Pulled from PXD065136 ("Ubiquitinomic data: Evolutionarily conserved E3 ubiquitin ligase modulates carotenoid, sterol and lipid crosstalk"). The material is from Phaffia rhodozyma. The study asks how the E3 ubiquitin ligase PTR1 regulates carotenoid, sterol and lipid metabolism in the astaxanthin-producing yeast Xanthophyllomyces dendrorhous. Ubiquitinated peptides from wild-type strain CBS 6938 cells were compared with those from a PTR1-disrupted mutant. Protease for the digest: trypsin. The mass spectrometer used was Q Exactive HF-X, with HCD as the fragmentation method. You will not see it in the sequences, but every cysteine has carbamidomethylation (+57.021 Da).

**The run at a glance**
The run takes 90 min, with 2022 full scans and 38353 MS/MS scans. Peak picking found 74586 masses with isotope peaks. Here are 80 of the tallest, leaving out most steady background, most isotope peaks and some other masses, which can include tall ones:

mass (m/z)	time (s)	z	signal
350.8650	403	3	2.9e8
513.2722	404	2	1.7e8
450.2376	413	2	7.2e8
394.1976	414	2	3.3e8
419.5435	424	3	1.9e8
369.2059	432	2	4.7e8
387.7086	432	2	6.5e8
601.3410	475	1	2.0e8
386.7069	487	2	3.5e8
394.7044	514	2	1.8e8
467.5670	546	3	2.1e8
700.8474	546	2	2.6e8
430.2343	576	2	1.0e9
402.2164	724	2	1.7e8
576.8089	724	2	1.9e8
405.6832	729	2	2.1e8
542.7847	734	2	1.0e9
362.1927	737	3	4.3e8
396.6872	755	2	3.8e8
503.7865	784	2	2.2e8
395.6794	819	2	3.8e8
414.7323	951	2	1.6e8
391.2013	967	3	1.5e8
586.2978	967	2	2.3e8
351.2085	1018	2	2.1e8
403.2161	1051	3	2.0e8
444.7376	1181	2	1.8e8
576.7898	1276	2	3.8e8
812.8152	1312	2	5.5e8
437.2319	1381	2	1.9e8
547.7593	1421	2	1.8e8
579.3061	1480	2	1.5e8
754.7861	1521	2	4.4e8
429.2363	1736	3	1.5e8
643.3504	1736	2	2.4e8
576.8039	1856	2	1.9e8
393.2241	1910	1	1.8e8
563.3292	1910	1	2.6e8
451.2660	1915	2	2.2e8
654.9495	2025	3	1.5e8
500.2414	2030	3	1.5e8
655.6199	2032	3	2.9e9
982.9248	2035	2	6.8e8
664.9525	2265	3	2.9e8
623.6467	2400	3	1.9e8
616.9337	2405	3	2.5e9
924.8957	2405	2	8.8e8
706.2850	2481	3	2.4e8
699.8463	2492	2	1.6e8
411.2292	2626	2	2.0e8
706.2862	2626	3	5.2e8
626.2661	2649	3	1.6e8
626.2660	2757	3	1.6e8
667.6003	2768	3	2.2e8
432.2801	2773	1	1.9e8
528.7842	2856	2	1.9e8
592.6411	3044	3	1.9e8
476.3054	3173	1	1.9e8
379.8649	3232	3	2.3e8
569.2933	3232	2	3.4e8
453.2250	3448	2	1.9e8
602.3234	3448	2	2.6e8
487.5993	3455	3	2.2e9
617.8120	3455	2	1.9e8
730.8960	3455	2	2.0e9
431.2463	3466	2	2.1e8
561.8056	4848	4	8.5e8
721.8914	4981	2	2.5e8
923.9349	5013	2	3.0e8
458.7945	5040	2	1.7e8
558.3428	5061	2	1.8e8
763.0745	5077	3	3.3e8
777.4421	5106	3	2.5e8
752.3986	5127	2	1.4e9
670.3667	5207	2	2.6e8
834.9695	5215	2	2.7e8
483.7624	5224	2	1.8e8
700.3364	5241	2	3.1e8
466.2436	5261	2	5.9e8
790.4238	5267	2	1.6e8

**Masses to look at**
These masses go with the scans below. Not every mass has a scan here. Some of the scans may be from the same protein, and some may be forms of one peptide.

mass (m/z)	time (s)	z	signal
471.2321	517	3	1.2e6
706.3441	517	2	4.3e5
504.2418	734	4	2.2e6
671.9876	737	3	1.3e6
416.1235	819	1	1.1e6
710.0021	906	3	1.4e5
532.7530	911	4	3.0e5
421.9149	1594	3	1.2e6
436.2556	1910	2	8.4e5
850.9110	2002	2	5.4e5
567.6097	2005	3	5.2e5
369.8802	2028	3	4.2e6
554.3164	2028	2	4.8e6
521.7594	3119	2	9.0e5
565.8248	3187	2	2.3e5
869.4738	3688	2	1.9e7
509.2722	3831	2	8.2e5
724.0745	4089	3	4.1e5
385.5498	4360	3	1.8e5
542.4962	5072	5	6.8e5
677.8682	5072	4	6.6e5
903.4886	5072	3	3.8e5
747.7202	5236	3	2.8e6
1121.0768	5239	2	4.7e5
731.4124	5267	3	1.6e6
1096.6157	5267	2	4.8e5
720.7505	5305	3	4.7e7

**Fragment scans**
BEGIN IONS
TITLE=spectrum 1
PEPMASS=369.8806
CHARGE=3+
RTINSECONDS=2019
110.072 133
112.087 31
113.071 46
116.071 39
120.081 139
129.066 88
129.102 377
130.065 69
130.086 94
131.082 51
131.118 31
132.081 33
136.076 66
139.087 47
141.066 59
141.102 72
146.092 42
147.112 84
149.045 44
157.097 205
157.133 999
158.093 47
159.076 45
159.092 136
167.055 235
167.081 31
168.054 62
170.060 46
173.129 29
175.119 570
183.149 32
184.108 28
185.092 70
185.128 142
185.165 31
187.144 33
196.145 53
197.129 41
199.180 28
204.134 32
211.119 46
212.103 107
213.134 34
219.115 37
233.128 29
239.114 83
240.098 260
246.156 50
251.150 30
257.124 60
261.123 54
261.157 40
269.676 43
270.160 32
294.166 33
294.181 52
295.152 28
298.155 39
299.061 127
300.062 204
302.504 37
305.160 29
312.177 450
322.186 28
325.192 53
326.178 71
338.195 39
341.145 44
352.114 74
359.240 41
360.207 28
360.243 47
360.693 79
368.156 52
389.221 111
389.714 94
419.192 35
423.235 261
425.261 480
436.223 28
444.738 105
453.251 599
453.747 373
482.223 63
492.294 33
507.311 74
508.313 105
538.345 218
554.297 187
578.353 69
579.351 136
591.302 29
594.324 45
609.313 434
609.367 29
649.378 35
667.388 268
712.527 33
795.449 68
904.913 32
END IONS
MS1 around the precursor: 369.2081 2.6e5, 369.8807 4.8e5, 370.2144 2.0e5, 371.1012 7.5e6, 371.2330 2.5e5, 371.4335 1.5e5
Top hit: AIQQEIIHR
ID confidence: 0.99
Alternatives: none
Source protein: Complex III subunit 7 (A0A0F7SV59, Phaffia rhodozyma)
Peak identities:
y(1): 175.12
y(2): 312.18
y(3): 425.26
y(3)++: 213.13
y(4): 538.35
y(4)++: 269.68
y(5): 667.39
y(6): 795.45
b(2): 185.13
y(1)-NH3: 158.09
y(2)-H2O: 294.17
y(2)-NH3: 295.15
y(5)-H2O: 649.38
y(5)-H2O++: 325.19
y(6)-H2O++: 389.22
y(6)-NH3++: 389.71
y(7)-H2O++: 453.25
y(7)-NH3++: 453.75
b(4)-H2O: 423.24
a(2): 157.13
internal IH: 251.15
internal QQ: 257.12
imm(H): 110.07
imm(R-NH3): 112.09

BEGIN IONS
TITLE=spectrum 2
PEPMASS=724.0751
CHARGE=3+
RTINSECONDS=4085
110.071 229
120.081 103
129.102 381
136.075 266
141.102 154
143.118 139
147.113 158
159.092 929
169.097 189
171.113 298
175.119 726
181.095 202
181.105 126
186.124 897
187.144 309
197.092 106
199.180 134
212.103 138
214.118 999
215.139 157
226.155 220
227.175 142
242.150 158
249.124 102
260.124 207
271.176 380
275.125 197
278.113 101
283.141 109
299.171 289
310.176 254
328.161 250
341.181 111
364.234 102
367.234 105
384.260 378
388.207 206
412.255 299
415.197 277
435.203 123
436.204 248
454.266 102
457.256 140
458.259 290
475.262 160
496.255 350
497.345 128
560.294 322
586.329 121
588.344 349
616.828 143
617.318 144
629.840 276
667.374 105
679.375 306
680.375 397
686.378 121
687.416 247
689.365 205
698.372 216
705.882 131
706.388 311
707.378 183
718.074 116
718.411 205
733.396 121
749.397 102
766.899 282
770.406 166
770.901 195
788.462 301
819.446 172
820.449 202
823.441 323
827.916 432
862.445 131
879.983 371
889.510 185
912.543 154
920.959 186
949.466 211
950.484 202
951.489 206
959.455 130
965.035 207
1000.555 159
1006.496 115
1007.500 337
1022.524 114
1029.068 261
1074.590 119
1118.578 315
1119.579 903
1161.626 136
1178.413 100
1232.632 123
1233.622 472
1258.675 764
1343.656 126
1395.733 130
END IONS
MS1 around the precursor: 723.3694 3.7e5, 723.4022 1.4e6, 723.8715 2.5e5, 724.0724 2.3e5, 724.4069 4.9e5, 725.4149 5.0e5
Top hit: LGAGLILHHPSGQTTVLSNVR
ID confidence: 0.99
Alternatives: none
Source protein: N(6)-L-threonylcarbamoyladenine synthase (A0A0F7SW40, Phaffia rhodozyma)
Peak identities:
y(1): 175.12
y(4): 475.26
y(5): 588.34
y(6): 687.42
y(7): 788.46
y(8): 889.51
y(10): 1074.59
y(11): 1161.63
y(12): 1258.68
y(12)++: 629.84
y(13): 1395.73
y(13)++: 698.37
y(14)++: 766.90
y(15)++: 823.44
y(16)++: 879.98
y(18)++: 965.04
y(19)++: 1000.56
y(19)+++: 667.37
y(20)++: 1029.07
y(20)+++: 686.38
b(2): 171.11
b(3): 242.15
b(4): 299.17
b(5): 412.26
b(9): 912.54
y(4)-H2O: 457.26
y(13)-H2O++: 689.37
b(15)-H2O++: 733.40
a(2): 143.12
a(4): 271.18
a(5): 384.26
prec-H2O+++: 718.07
internal ILH: 364.23
internal LHH: 388.21
imm(H): 110.07
prec-H2O+++ iso1: 718.41
Probably mixed in: NVNPAMTSEEILK (2+, m/z 723.37): y(1) 147.11, b(2) 214.12, b(3) 328.16, b(5) 496.26, y(7) 819.45, y(8) 950.48, y(10) 1118.58

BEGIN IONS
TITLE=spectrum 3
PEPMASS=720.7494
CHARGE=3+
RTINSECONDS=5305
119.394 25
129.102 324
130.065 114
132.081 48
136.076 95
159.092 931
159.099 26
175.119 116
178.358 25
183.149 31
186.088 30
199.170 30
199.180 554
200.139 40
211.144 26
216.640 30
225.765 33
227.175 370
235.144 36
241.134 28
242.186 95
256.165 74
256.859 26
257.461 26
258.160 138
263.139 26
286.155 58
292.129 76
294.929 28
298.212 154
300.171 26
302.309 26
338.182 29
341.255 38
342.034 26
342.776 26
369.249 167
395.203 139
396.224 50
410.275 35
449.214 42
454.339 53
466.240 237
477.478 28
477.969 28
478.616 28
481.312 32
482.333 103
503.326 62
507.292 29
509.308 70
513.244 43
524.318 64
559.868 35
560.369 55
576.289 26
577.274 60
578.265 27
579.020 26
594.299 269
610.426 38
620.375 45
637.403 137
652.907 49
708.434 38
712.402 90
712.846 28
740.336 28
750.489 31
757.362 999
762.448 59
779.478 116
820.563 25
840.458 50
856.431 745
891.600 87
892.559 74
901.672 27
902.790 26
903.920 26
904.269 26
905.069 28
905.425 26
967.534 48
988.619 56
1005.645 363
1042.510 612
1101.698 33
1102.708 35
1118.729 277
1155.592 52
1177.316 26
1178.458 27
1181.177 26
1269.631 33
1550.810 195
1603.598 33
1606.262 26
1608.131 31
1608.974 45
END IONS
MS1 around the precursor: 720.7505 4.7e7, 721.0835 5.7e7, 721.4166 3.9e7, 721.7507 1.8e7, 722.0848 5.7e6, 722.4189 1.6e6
Top hit: LLAALKPIANIWVYQAGYR
ID confidence: 0.99
Alternatives: none
Source protein: Complex III subunit 7 (A0A0F7SV59, Phaffia rhodozyma)
Peak identities:
y(1): 175.12
y(2): 338.18
y(3): 395.20
y(4): 466.24
y(5): 594.30
y(6): 757.36
y(7): 856.43
y(8): 1042.51
y(9): 1155.59
y(10): 1269.63
y(13): 1550.81
y(17)++: 967.53
b(2): 227.18
b(3): 298.21
b(4): 369.25
b(5): 482.33
b(6): 610.43
b(8): 820.56
b(9): 891.60
b(10): 1005.65
b(10)++: 503.33
b(11): 1118.73
b(11)++: 559.87
b(12)++: 652.91
y(4)-NH3: 449.21
y(5)-NH3: 577.27
y(6)-NH3: 740.34
y(8)-NH3++: 513.24
b(10)-NH3: 988.62
b(11)-NH3: 1101.70
a(2): 199.18
a(4): 341.26
a(5): 454.34
internal PI-CO: 183.15
internal AN: 186.09
internal PI: 211.14
internal VY-CO: 235.14
internal LK: 242.19
internal LAA: 256.17
internal WV-CO: 258.16
internal VY: 263.14
internal WV: 286.16
internal YQ: 292.13
internal IW: 300.17
internal PIAN: 396.22
internal ALKP: 410.28
internal PIANI: 509.31
imm(Y): 136.08
imm(W): 159.09
b(11)-NH3 iso1: 1102.71

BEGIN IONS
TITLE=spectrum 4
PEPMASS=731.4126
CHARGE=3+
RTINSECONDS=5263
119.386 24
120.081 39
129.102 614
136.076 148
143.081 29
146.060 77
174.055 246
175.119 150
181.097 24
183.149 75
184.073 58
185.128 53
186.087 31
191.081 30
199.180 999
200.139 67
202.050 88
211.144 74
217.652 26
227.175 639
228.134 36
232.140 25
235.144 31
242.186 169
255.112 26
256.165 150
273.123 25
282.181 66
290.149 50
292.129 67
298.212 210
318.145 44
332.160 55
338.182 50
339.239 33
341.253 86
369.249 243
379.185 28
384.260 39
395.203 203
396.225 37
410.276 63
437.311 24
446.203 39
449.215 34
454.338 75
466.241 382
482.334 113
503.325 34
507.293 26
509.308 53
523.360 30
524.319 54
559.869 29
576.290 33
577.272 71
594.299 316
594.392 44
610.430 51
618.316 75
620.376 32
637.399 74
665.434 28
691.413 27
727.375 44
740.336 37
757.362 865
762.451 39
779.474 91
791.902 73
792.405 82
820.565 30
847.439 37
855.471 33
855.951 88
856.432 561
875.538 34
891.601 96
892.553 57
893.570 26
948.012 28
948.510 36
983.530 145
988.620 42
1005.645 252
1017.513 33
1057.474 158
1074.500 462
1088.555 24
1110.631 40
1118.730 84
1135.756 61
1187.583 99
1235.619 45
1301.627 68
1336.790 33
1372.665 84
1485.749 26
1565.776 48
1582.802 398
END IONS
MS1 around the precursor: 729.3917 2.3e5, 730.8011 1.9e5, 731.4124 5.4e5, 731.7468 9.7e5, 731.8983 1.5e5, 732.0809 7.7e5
Against scan 3, this peptide measures about 31.99 Da heavier. Recurring here: that scan's b(11)++, y(1), y(2), y(3), y(4), y(5), y(6) and y(7). Moved by the same mass, divided by the ion's charge: that scan's y(8) to 1074.50, y(9) to 1187.58, y(10) to 1301.63, y(13) to 1582.80, y(17)++ to 983.53.
Top hit: LLAALKPIANIW[+31.9898]VYQAGYR
ID confidence: 0.90
Alternatives: none
Source protein: Complex III subunit 7 (A0A0F7SV59, Phaffia rhodozyma)
Peak identities:
y(1): 175.12
y(2): 338.18
y(3): 395.20
y(4): 466.24
y(5): 594.30
y(6): 757.36
y(6)++: 379.19
y(7): 856.43
y(8): 1074.50
y(9): 1187.58
y(10): 1301.63
y(11): 1372.67
y(12): 1485.75
y(13): 1582.80
y(13)++: 791.90
y(14)++: 855.95
y(16)++: 948.01
y(17)++: 983.53
b(2): 227.18
b(3): 298.21
b(4): 369.25
b(5): 482.33
b(6): 610.43
b(8): 820.57
b(9): 891.60
b(10): 1005.65
b(10)++: 503.33
b(11): 1118.73
b(11)++: 559.87
b(12): 1336.79
y(4)-NH3: 449.22
y(5)-NH3: 577.27
y(6)-NH3: 740.34
y(8)-NH3: 1057.47
y(13)-NH3: 1565.78
y(14)-NH3++: 847.44
b(10)-NH3: 988.62
a(2): 199.18
a(4): 341.25
a(5): 454.34
internal AA: 143.08
internal PI-CO: 183.15
internal LA: 185.13
internal AN: 186.09
internal NI-CO: 200.14
internal PI: 211.14
internal NI: 228.13
internal LK: 242.19
internal LAA: 256.17
internal PIA: 282.18
internal W[+31.9898]V-CO: 290.15
internal YQ: 292.13
internal W[+31.9898]V: 318.15
internal IW[+31.9898]: 332.16
internal LKP: 339.24
internal AALK: 384.26
internal PIAN: 396.23
internal ALKP: 410.28
internal NIW[+31.9898]: 446.20
internal PIANI: 509.31
internal PIANIW[+31.9898]: 727.38
imm(Y): 136.08
y(13)++ iso1: 792.41
y(16)++ iso1: 948.51

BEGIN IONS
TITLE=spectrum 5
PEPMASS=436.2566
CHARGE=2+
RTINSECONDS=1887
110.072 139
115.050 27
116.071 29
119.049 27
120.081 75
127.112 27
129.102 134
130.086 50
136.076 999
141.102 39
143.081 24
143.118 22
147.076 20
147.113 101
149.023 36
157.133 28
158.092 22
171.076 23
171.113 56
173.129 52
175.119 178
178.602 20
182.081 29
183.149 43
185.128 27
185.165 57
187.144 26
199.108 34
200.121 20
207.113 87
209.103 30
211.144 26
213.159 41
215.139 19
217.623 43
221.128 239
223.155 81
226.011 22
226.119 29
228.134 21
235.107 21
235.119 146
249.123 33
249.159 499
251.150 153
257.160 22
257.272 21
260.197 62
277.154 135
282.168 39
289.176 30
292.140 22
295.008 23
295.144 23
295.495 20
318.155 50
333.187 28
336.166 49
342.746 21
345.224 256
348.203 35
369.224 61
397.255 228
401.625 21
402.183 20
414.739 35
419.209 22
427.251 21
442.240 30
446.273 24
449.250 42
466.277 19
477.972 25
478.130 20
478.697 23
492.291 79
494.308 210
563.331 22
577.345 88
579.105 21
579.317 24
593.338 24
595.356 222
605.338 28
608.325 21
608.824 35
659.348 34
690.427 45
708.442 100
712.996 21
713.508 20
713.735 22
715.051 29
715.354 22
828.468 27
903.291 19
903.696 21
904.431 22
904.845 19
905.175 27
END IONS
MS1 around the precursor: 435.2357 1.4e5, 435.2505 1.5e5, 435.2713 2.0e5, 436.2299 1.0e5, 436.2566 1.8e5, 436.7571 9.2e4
Top hit: YLTPHIK
ID confidence: 0.99
Alternatives: none
Source protein: Complex III subunit 7 (A0A0F7SV59, Phaffia rhodozyma)
Peak identities:
y(1): 147.11
y(2): 260.20
y(3): 397.26
y(4): 494.31
y(5): 595.36
y(6): 708.44
b(2): 277.15
y(1)-H2O: 129.10
y(1)-NH3: 130.09
y(5)-H2O: 577.35
y(5)-H2O++: 289.18
y(6)-H2O: 690.43
a(2): 249.16
prec-H2O++: 427.25
internal TP-CO: 171.11
internal LT-CO: 187.14
internal TP: 199.11
internal LT: 215.14
internal HI-CO: 223.16
internal PH: 235.12
internal HI: 251.15
internal TPH-H2O: 318.16
internal TPH: 336.17
internal PHI: 348.20
internal LTPH: 449.25
imm(H): 110.07
imm(Y): 136.08

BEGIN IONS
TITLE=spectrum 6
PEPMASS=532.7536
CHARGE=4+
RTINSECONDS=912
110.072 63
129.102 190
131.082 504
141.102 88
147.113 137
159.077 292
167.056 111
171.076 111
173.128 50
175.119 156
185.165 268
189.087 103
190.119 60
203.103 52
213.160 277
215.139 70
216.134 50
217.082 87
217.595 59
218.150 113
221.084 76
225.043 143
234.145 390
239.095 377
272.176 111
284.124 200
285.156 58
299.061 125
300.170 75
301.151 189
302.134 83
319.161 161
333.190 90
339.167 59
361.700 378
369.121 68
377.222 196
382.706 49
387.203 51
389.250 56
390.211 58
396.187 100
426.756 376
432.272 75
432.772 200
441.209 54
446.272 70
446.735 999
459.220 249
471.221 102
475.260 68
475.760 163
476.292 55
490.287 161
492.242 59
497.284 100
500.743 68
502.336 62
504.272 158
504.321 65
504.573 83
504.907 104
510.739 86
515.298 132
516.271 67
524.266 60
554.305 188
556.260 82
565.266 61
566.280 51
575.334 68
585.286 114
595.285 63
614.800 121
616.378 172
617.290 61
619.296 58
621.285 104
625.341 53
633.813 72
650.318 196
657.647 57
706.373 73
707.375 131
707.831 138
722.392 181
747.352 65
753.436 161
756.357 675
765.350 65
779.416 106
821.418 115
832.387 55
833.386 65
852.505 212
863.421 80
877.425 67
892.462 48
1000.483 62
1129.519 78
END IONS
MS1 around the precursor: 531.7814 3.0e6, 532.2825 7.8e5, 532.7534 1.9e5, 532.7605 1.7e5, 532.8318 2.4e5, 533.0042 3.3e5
Top hit: SASEK[+114.0429]PDAVEHK[+114.0429]ETSER
ID confidence: 0.90
Alternatives: none
Source protein: Predicted transporter (Major facilitator superfamily) (A0A0F7SRL0, Phaffia rhodozyma)
Peak identities:
y(1): 175.12
y(4): 492.24
y(5): 621.29
y(6): 863.42
y(7): 1000.48
y(7)++: 500.74
y(8): 1129.52
y(8)++: 565.27
y(9)++: 614.80
y(10)++: 650.32
y(11)++: 707.83
y(12)++: 756.36
y(12)+++: 504.57
y(13)++: 877.43
y(13)+++: 585.29
b(2): 159.08
b(5): 617.29
y(12)-H2O++: 747.35
a(2): 131.08
internal PDA: 284.12
internal SEK[+114.0429]-H2O: 441.21
internal SEK[+114.0429]: 459.22
imm(H): 110.07
y(12)+++ iso1: 504.91

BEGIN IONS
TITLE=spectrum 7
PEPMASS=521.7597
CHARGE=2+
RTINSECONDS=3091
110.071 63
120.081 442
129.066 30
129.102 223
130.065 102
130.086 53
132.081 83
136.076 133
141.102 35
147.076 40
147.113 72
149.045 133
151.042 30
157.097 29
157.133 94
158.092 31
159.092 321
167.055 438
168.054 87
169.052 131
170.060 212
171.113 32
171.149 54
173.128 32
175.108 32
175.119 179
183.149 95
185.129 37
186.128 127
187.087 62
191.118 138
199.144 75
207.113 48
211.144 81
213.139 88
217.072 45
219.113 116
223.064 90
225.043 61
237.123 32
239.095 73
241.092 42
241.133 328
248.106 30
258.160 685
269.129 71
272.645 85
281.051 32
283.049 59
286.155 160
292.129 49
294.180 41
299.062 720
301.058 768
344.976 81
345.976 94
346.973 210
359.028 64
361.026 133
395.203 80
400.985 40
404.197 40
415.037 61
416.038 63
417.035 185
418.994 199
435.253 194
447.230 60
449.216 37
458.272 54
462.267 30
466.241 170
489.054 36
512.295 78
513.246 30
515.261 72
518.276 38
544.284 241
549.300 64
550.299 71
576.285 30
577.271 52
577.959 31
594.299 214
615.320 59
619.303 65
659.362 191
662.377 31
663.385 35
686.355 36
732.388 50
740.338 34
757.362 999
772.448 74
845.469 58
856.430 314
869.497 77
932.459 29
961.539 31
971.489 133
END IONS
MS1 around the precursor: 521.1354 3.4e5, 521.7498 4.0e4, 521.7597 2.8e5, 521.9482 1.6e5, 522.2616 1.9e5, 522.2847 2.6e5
Against scan 3, this peptide measures about 1117.72 Da lighter. Shared peaks include scan 3's y(1), y(3), y(4), y(5), y(6) and y(7).
Top hit: WVYQAGYR
ID confidence: 0.99
Alternatives: none
Source protein: Complex III subunit 7 (A0A0F7SV59, Phaffia rhodozyma)
Peak identities:
y(1): 175.12
y(3): 395.20
y(4): 466.24
y(5): 594.30
y(6): 757.36
y(7): 856.43
b(2): 286.16
b(3): 449.22
b(4): 577.27
y(1)-NH3: 158.09
y(6)-NH3: 740.34
a(2): 258.16
prec-NH3++: 513.25
internal AGY: 292.13
imm(Y): 136.08
imm(W): 159.09

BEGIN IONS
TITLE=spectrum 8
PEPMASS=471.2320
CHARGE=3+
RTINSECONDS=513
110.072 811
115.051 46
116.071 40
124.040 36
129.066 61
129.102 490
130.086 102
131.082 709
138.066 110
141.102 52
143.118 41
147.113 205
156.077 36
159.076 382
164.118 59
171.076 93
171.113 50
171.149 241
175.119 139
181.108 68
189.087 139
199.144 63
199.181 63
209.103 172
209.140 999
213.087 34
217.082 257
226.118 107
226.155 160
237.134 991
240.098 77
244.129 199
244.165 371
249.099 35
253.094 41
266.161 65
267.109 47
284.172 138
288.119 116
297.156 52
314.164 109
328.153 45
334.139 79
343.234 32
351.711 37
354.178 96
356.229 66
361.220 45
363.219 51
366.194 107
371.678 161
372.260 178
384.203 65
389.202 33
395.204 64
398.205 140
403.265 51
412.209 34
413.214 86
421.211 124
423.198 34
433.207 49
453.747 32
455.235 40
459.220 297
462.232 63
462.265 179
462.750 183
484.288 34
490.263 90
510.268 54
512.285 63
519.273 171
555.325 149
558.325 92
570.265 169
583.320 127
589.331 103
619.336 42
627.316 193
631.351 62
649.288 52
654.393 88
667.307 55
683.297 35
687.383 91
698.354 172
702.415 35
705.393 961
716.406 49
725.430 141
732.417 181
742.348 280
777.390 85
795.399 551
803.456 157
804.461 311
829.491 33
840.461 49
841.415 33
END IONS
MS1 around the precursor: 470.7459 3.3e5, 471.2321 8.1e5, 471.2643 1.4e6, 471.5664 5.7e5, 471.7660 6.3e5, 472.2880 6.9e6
Compared with scan 6, the neutral mass is about 716.31 Da lighter. Recurring here: that scan's b(2). Moved by the same mass, divided by the ion's charge: scan 6's y(6) to 147.11 (y(1) here), y(7) to 284.17 (y(2) here), y(8) to 413.21 (y(3) here), y(12)++ to 398.21 (y(7)++ here), y(13)++ to 519.27 (y(8)++ here).
Top hit: SASEK[+114.0429]PDAVEHK
ID confidence: 0.99
Alternatives: none
Source protein: Predicted transporter (Major facilitator superfamily) (A0A0F7SRL0, Phaffia rhodozyma)
Peak identities:
y(1): 147.11
y(2): 284.17
y(3): 413.21
y(4): 512.29
y(5): 583.32
y(6): 698.35
y(7): 795.40
y(7)++: 398.21
y(8)++: 519.27
y(10)++: 627.32
b(2): 159.08
y(1)-H2O: 129.10
y(1)-NH3: 130.09
y(2)-H2O: 266.16
y(3)-H2O: 395.20
y(7)-H2O: 777.39
y(7)-H2O++: 389.20
y(8)-H2O++: 510.27
a(2): 131.08
internal ASE: 288.12
internal SEK[+114.0429]: 459.22
imm(H): 110.07
Probably mixed in: HVFADKPK (2+, m/z 471.26): b(2) 237.13, y(2) 244.17, y(3) 372.26, b(3) 384.20, y(5) 558.33, b(5) 570.27, y(6) 705.39, y(7) 804.46

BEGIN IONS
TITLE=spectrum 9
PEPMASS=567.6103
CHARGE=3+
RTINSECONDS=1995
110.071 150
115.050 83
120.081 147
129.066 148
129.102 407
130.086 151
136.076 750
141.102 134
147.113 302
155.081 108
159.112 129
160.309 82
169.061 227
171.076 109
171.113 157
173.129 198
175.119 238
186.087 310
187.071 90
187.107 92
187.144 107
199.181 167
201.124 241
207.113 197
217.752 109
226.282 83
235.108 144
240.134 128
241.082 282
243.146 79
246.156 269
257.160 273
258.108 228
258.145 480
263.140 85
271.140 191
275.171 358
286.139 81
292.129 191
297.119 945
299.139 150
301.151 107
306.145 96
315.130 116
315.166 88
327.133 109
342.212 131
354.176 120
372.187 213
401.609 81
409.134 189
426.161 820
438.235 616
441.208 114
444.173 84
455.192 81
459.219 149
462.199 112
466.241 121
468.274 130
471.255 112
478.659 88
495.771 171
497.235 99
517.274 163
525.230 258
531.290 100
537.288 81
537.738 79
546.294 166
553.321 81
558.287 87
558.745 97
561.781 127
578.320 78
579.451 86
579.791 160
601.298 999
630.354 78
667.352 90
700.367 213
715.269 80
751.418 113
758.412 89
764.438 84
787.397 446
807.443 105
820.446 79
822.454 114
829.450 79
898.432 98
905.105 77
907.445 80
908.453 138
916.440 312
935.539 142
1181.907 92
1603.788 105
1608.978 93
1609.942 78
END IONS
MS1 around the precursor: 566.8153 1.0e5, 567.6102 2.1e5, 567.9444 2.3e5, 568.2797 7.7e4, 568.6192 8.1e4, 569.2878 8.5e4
Top hit: EGQEVK[+114.0429]ESVYYQK
ID confidence: 0.99
Alternatives: none
Source protein: Predicted transporter (Major facilitator superfamily) (A0A0F7SRL0, Phaffia rhodozyma)
Peak identities:
y(1): 147.11
y(2): 275.17
y(3): 438.24
y(4): 601.30
y(4)++: 301.15
y(5): 700.37
y(6): 787.40
y(7): 916.44
y(8)++: 579.79
b(2): 187.07
b(3): 315.13
b(4): 444.17
y(1)-H2O: 129.10
y(1)-NH3: 130.09
y(2)-H2O: 257.16
y(2)-NH3: 258.15
y(7)-H2O: 898.43
b(2)-H2O: 169.06
b(3)-H2O: 297.12
b(4)-H2O: 426.16
b(5)-H2O: 525.23
internal SV-CO: 159.11
internal GQ: 186.09
internal SV: 187.11
internal QE: 258.11
internal VY: 263.14
internal YQ: 292.13
internal YY-CO: 299.14
internal YY: 327.13
internal VK[+114.0429]: 342.21
internal K[+114.0429]E-H2O: 354.18
internal K[+114.0429]E: 372.19
internal K[+114.0429]ES-H2O: 441.21
internal YYQ: 455.19
internal K[+114.0429]ES: 459.22
internal EVK[+114.0429]: 471.26
internal VK[+114.0429]ES: 558.29
imm(Y): 136.08

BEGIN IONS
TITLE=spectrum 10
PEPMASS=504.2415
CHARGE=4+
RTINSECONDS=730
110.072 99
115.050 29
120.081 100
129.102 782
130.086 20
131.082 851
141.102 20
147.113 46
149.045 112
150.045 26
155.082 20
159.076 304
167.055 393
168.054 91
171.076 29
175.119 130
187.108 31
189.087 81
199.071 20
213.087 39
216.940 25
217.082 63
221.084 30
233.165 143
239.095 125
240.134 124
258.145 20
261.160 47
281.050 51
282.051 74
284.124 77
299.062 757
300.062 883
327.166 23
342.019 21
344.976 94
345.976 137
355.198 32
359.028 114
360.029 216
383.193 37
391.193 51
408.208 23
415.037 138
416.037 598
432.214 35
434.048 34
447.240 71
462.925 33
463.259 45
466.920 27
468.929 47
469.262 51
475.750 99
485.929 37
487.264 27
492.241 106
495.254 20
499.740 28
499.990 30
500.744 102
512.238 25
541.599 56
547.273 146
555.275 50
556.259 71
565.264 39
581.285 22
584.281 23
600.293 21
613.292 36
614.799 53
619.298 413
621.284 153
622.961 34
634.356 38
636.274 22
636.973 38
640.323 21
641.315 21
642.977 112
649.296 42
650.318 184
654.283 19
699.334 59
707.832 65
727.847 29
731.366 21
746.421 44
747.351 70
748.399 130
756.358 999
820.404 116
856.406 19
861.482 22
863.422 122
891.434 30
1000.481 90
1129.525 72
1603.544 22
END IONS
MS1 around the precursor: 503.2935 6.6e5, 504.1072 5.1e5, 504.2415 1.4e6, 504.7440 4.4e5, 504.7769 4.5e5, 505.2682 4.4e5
Relative to scan 6, this peptide measures about 114.05 Da lighter. Recurring here: scan 6's y(7), y(7)++, y(8), y(8)++, y(9)++, y(10)++, y(11)++ and y(12)++. Moved by the same mass, divided by the ion's charge: that scan's y(13)++ to 820.40, y(13)+++ to 547.27.
Top hit: SASEKPDAVEHK[+114.0429]ETSER
ID confidence: 0.99
Alternatives: none
Source protein: Predicted transporter (Major facilitator superfamily) (A0A0F7SRL0, Phaffia rhodozyma)
Peak identities:
y(1): 175.12
y(3): 391.19
y(4): 492.24
y(5): 621.28
y(6): 863.42
y(6)++: 432.21
y(7): 1000.48
y(7)++: 500.74
y(8): 1129.53
y(8)++: 565.26
y(9)++: 614.80
y(10)++: 650.32
y(11)++: 707.83
y(12)++: 756.36
y(13)++: 820.40
y(13)+++: 547.27
y(15)+++: 619.30
y(16)+++: 642.98
b(2): 159.08
b(6): 600.29
y(8)-H2O++: 556.26
y(10)-H2O++: 641.32
y(12)-H2O++: 747.35
a(2): 131.08
prec-H2O++++: 499.74
prec-NH3++++: 499.99
internal PDA: 284.12
internal EKP: 355.20
internal PDAV: 383.19
internal PDAVE: 512.24
internal PDAVEH: 649.30
imm(H): 110.07

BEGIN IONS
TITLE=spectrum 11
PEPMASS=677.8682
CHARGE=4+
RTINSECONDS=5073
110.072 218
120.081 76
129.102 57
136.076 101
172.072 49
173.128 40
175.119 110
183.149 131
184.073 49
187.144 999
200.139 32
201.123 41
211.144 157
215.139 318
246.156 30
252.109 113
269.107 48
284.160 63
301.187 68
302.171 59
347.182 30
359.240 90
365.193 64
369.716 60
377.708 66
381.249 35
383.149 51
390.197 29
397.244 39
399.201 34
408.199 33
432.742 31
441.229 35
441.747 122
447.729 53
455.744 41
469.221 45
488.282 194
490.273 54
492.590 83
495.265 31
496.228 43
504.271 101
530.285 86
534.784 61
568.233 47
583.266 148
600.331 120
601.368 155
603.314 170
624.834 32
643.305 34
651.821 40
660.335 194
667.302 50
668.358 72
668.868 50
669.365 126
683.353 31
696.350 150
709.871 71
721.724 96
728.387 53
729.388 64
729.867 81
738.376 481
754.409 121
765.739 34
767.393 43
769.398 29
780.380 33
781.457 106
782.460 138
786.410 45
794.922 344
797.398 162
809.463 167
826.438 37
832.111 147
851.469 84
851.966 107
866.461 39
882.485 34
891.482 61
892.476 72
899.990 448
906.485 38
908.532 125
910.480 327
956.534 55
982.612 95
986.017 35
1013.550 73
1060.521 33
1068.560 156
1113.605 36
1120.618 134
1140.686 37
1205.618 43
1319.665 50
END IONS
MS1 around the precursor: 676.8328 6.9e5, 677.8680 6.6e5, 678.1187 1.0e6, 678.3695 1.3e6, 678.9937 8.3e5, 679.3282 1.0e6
Top hit: TLSLMHNIPLIGVNHCVAHIEIAR
ID confidence: 0.99
Alternatives: none
Source protein: N(6)-L-threonylcarbamoyladenine synthase (A0A0F7SW40, Phaffia rhodozyma)
Peak identities:
y(1): 175.12
y(2): 246.16
y(3): 359.24
y(4): 488.28
y(5): 601.37
y(5)++: 301.19
y(6)++: 369.72
y(7): 809.46
y(8): 908.53
y(9): 1068.56
y(9)++: 534.78
y(10): 1205.62
y(10)++: 603.31
y(11): 1319.67
y(11)++: 660.34
y(12)++: 709.87
y(13)++: 738.38
y(13)+++: 492.59
y(14)++: 794.92
y(14)+++: 530.29
y(15)++: 851.47
y(16)++: 899.99
y(16)+++: 600.33
y(17)++: 956.53
y(18)++: 1013.55
y(19)+++: 721.72
y(22)+++: 832.11
b(2): 215.14
b(3): 302.17
b(6): 683.35
b(7): 797.40
b(7)++: 399.20
b(8): 910.48
b(8)++: 455.74
b(9)++: 504.27
b(10): 1120.62
b(18)++: 986.02
y(11)-NH3++: 651.82
y(13)-NH3++: 729.87
y(14)-NH3++: 786.41
y(16)-NH3++: 891.48
b(3)-H2O: 284.16
b(4)-H2O: 397.24
b(7)-H2O++: 390.20
b(8)-H2O: 892.48
b(9)-H2O++: 495.27
a(2): 187.14
a(7): 769.40
a(8): 882.49
internal LS-CO: 173.13
internal IP-CO: 183.15
internal LS: 201.12
internal IP: 211.14
internal HN: 252.11
internal MH: 269.11
internal HNI: 365.19
internal PLIG: 381.25
internal MHN: 383.15
internal GVNH: 408.20
internal SLMH: 469.22
imm(H): 110.07
y(15)++ iso1: 851.97

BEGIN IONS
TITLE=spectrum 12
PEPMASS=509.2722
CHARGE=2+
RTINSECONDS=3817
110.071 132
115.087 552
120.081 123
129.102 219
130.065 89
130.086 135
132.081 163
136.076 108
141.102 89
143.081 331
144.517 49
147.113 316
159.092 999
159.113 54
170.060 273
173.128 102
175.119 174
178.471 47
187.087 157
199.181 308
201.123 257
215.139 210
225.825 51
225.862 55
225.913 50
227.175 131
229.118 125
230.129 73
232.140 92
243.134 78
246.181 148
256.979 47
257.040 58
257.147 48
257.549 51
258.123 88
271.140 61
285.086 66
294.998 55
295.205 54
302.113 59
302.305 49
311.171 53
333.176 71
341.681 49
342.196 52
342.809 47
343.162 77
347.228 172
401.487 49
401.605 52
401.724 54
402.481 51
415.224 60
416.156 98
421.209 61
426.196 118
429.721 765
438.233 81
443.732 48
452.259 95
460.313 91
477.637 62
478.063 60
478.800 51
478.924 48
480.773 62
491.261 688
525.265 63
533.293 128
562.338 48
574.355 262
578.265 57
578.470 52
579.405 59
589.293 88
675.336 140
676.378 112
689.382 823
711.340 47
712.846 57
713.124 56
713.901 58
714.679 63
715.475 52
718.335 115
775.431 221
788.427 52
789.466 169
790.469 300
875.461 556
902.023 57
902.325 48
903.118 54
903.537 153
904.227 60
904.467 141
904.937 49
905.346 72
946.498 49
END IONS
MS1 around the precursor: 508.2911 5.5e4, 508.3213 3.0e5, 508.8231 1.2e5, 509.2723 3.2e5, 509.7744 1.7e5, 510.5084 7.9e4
Top hit: AAWDNLTVK
ID confidence: 0.99
Alternatives: none
Source protein: Complex III subunit 7 (A0A0F7SV59, Phaffia rhodozyma)
Peak identities:
y(1): 147.11
y(2): 246.18
y(3): 347.23
y(4): 460.31
y(5): 574.36
y(6): 689.38
y(7): 875.46
y(7)++: 438.23
y(8): 946.50
b(2): 143.08
y(1)-H2O: 129.10
y(1)-NH3: 130.09
y(7)-NH3++: 429.72
a(2): 115.09
internal DNL: 343.16
internal WDN: 416.16
imm(W): 159.09

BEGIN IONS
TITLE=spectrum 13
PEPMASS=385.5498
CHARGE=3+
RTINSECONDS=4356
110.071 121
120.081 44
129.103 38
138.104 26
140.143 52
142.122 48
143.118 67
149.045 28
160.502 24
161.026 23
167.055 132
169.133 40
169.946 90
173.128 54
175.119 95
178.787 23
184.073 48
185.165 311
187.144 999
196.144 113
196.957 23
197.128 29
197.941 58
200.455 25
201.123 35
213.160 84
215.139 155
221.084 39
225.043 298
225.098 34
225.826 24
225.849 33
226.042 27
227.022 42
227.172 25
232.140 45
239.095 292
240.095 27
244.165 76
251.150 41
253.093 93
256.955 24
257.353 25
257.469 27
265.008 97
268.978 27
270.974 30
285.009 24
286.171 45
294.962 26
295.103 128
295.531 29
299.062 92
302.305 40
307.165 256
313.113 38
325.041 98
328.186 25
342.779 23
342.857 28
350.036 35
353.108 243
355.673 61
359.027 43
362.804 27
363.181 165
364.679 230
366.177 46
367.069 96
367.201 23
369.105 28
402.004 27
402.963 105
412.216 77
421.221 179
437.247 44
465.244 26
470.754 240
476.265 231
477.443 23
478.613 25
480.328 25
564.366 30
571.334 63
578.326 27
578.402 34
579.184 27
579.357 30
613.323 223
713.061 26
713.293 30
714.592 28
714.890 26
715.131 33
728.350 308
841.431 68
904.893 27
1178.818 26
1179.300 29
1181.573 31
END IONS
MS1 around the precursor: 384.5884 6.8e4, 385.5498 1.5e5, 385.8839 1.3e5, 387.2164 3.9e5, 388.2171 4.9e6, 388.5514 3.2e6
Top hit: TLVIDHLMGR
ID confidence: 0.99
Alternatives: none
Source protein: Origin recognition complex, subunit 4 (A0A0F7SSM2, Phaffia rhodozyma)
Peak identities:
y(1): 175.12
y(2): 232.14
y(3): 363.18
y(4): 476.27
y(5): 613.32
y(5)++: 307.17
y(6): 728.35
y(6)++: 364.68
y(7): 841.43
y(7)++: 421.22
y(8)++: 470.75
b(2): 215.14
y(6)-H2O++: 355.67
y(7)-H2O++: 412.22
b(2)-H2O: 197.13
a(2): 187.14
internal LV-CO: 185.17
internal LV: 213.16
internal DH-CO: 225.10
internal HL: 251.15
internal DH: 253.09
internal VID: 328.19
internal IDH: 366.18
internal VIDH: 465.24
imm(H): 110.07

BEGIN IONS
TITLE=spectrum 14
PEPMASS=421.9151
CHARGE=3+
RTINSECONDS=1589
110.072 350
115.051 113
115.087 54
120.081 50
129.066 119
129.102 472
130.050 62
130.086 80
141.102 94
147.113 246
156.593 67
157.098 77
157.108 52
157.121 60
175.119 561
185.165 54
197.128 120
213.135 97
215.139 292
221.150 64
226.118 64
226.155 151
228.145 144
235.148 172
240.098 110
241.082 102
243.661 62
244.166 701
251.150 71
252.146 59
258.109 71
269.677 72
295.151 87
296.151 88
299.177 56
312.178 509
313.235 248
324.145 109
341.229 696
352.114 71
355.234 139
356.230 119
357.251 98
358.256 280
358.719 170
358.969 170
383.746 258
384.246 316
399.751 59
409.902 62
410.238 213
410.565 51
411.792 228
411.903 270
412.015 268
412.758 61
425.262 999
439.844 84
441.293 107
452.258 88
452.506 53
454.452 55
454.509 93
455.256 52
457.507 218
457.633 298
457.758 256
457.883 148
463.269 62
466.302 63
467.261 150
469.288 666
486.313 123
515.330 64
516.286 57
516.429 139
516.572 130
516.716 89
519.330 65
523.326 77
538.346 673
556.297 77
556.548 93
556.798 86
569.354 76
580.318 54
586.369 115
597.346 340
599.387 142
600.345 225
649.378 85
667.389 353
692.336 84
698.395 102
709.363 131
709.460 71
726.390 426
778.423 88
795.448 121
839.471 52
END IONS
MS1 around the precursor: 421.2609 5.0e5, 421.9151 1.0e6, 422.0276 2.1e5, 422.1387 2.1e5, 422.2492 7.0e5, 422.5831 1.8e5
Relative to scan 1, this peptide measures about 156.10 Da heavier. The peaks in common include that scan's y(1), y(2), y(3), y(3)++, y(4), y(4)++, y(5) and y(6). Moved by the same mass: that scan's b(2) to 341.23 (b(3) here).
Top hit: RAIQQEIIHR
ID confidence: 0.99
Alternatives: none
Source protein: Complex III subunit 7 (A0A0F7SV59, Phaffia rhodozyma)
Peak identities:
y(1): 175.12
y(2): 312.18
y(2)++: 156.59
y(3): 425.26
y(3)++: 213.14
y(4): 538.35
y(4)++: 269.68
y(5): 667.39
y(6): 795.45
b(2): 228.15
b(3): 341.23
b(4): 469.29
b(4)++: 235.15
b(5): 597.35
b(5)++: 299.18
b(6): 726.39
b(7): 839.47
y(1)-H2O: 157.11
y(2)-NH3: 295.15
y(5)-H2O: 649.38
y(6)-NH3: 778.42
b(4)-NH3: 452.26
b(5)-NH3: 580.32
b(6)-NH3: 709.36
a(3): 313.24
a(4): 441.29
a(5): 569.35
a(6): 698.40
internal QE-H2O: 240.10
internal IH: 251.15
internal QE: 258.11
imm(H): 110.07

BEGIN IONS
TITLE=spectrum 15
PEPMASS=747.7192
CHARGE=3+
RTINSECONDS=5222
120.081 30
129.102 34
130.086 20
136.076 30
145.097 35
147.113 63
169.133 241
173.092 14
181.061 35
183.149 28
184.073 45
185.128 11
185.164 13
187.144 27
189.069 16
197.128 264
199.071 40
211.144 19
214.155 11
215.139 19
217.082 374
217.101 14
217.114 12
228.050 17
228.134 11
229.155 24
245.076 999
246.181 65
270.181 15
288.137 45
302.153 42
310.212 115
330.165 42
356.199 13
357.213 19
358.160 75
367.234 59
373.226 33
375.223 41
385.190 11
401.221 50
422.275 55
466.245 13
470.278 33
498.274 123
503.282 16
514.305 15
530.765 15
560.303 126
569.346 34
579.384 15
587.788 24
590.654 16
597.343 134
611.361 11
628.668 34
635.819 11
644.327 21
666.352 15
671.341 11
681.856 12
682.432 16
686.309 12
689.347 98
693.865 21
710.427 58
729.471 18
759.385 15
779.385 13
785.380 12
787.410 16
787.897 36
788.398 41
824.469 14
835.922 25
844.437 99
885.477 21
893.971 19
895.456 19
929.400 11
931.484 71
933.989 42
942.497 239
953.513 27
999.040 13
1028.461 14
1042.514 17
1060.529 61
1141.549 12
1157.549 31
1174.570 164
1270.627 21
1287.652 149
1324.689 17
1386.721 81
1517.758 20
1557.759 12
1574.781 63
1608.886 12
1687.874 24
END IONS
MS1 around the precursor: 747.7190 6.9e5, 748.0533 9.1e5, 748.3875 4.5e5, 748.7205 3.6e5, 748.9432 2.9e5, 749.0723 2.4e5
Top hit: DEIPVLGMVLNEK[+114.0429]EGQEVK
ID confidence: 0.99
Alternatives: none
Source protein: Predicted transporter (Major facilitator superfamily) (A0A0F7SRL0, Phaffia rhodozyma)
Peak identities:
y(1): 147.11
y(2): 246.18
y(3): 375.22
y(4): 503.28
y(5): 560.30
y(6): 689.35
y(7): 931.48
y(7)++: 466.25
y(8): 1060.53
y(8)++: 530.77
y(9): 1174.57
y(9)++: 587.79
y(10): 1287.65
y(10)++: 644.33
y(11): 1386.72
y(11)++: 693.87
y(12): 1517.76
y(12)++: 759.39
y(13): 1574.78
y(13)++: 787.90
y(14): 1687.87
y(14)++: 844.44
y(15)++: 893.97
y(16)++: 942.50
y(16)+++: 628.67
y(17)++: 999.04
b(2): 245.08
b(3): 358.16
y(1)-H2O: 129.10
y(1)-NH3: 130.09
y(2)-NH3: 229.16
y(3)-H2O: 357.21
y(6)-H2O: 671.34
y(8)-H2O: 1042.51
y(9)-NH3: 1157.55
y(10)-NH3: 1270.63
y(10)-NH3++: 635.82
y(13)-NH3: 1557.76
y(13)-NH3++: 779.39
y(14)-NH3++: 835.92
y(16)-NH3++: 933.99
a(2): 217.08
a(3): 330.17
internal PV-CO: 169.13
internal IP-CO: 183.15
internal GM: 189.07
internal PV: 197.13
internal IP: 211.14
internal LN: 228.13
internal VLG: 270.18
internal GMV: 288.14
internal LGM: 302.15
internal IPV: 310.21
internal PVLG: 367.23
internal VLGM: 401.22
internal PVLGM: 498.27
internal PVLGMV: 597.34
y(13)++ iso1: 788.40

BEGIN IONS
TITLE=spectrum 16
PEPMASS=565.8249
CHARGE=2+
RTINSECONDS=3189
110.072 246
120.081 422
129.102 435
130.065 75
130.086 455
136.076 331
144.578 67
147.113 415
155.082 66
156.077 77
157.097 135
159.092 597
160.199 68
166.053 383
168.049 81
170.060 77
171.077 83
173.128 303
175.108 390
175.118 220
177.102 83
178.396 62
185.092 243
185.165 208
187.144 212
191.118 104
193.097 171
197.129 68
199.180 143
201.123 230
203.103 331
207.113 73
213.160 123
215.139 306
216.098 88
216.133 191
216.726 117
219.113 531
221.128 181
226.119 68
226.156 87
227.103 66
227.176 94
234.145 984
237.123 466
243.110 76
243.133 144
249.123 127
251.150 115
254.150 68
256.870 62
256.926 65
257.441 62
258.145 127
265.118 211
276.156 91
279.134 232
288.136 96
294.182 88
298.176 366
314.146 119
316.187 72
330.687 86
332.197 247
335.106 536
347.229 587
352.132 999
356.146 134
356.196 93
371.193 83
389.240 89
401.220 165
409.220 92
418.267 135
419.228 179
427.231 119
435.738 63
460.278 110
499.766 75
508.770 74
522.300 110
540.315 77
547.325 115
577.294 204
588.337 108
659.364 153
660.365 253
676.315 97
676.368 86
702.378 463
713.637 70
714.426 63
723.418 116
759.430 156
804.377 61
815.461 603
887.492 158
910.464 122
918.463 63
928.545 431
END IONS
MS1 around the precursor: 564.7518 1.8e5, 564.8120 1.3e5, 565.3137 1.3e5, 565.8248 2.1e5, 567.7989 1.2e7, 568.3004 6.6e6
Top hit: TTILNQAIEK
ID confidence: 0.99
Alternatives: none
Source protein: Origin recognition complex, subunit 4 (A0A0F7SSM2, Phaffia rhodozyma)
Peak identities:
y(1): 147.11
y(2): 276.16
y(3): 389.24
y(4): 460.28
y(5): 588.34
y(6): 702.38
y(7): 815.46
y(8): 928.55
b(2): 203.10
b(3): 316.19
y(1)-H2O: 129.10
y(1)-NH3: 130.09
y(2)-H2O: 258.15
b(2)-H2O: 185.09
b(3)-H2O: 298.18
a(2): 175.11
internal NQA: 314.15
internal LNQ: 356.20
internal LNQA: 427.23

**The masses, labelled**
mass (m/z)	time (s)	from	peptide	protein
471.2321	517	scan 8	SASEK[+114.0429]PDAVEHK	Predicted transporter (Major facilitator superfamily) (A0A0F7SRL0)
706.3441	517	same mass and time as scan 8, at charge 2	SASEK[+114.0429]PDAVEHK	Predicted transporter (Major facilitator superfamily) (A0A0F7SRL0)
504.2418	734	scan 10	SASEKPDAVEHK[+114.0429]ETSER	Predicted transporter (Major facilitator superfamily) (A0A0F7SRL0)
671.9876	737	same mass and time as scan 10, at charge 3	SASEKPDAVEHK[+114.0429]ETSER	Predicted transporter (Major facilitator superfamily) (A0A0F7SRL0)
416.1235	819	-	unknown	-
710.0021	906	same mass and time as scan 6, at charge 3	SASEK[+114.0429]PDAVEHK[+114.0429]ETSER	Predicted transporter (Major facilitator superfamily) (A0A0F7SRL0)
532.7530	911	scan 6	SASEK[+114.0429]PDAVEHK[+114.0429]ETSER	Predicted transporter (Major facilitator superfamily) (A0A0F7SRL0)
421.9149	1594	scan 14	RAIQQEIIHR	Complex III subunit 7 (A0A0F7SV59)
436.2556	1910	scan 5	YLTPHIK	Complex III subunit 7 (A0A0F7SV59)
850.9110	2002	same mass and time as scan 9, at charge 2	EGQEVK[+114.0429]ESVYYQK	Predicted transporter (Major facilitator superfamily) (A0A0F7SRL0)
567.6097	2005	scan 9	EGQEVK[+114.0429]ESVYYQK	Predicted transporter (Major facilitator superfamily) (A0A0F7SRL0)
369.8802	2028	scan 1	AIQQEIIHR	Complex III subunit 7 (A0A0F7SV59)
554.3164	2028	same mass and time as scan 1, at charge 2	AIQQEIIHR	Complex III subunit 7 (A0A0F7SV59)
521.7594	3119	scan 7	WVYQAGYR	Complex III subunit 7 (A0A0F7SV59)
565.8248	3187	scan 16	TTILNQAIEK	Origin recognition complex, subunit 4 (A0A0F7SSM2)
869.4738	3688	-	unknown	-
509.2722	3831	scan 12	AAWDNLTVK	Complex III subunit 7 (A0A0F7SV59)
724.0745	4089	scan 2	LGAGLILHHPSGQTTVLSNVR	N(6)-L-threonylcarbamoyladenine synthase (A0A0F7SW40)
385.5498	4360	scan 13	TLVIDHLMGR	Origin recognition complex, subunit 4 (A0A0F7SSM2)
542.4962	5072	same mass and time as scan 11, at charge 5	TLSLMHNIPLIGVNHCVAHIEIAR	N(6)-L-threonylcarbamoyladenine synthase (A0A0F7SW40)
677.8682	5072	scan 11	TLSLMHNIPLIGVNHCVAHIEIAR	N(6)-L-threonylcarbamoyladenine synthase (A0A0F7SW40)
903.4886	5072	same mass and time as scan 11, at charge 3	TLSLMHNIPLIGVNHCVAHIEIAR	N(6)-L-threonylcarbamoyladenine synthase (A0A0F7SW40)
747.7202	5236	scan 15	DEIPVLGMVLNEK[+114.0429]EGQEVK	Predicted transporter (Major facilitator superfamily) (A0A0F7SRL0)
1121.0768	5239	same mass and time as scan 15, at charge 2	DEIPVLGMVLNEK[+114.0429]EGQEVK	Predicted transporter (Major facilitator superfamily) (A0A0F7SRL0)
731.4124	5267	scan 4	LLAALKPIANIW[+31.9898]VYQAGYR	Complex III subunit 7 (A0A0F7SV59)
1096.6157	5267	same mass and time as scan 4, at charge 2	LLAALKPIANIW[+31.9898]VYQAGYR	Complex III subunit 7 (A0A0F7SV59)
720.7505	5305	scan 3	LLAALKPIANIWVYQAGYR	Complex III subunit 7 (A0A0F7SV59)

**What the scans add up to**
- Scans 1, 3, 4, 5, 7, 12 and 14: 6 peptides of Complex III subunit 7 (A0A0F7SV59, Phaffia rhodozyma). These scans cover residues 22-40, 78-87, 103-109 and 119-127 of its 130 residues.
- Scans 2 and 11: 2 peptides of N(6)-L-threonylcarbamoyladenine synthase (A0A0F7SW40, Phaffia rhodozyma). These scans cover residues 33-53 and 119-142 of its 396 residues.
- Scans 6, 8, 9, 10 and 15: 4 peptides of Predicted transporter (Major facilitator superfamily) (A0A0F7SRL0, Phaffia rhodozyma). These scans cover residues 522-538 and 559-584 of its 584 residues.
- Scans 13 and 16: 2 peptides of Origin recognition complex, subunit 4 (A0A0F7SSM2, Phaffia rhodozyma). These scans cover residues 395-404 and 461-470 of its 888 residues.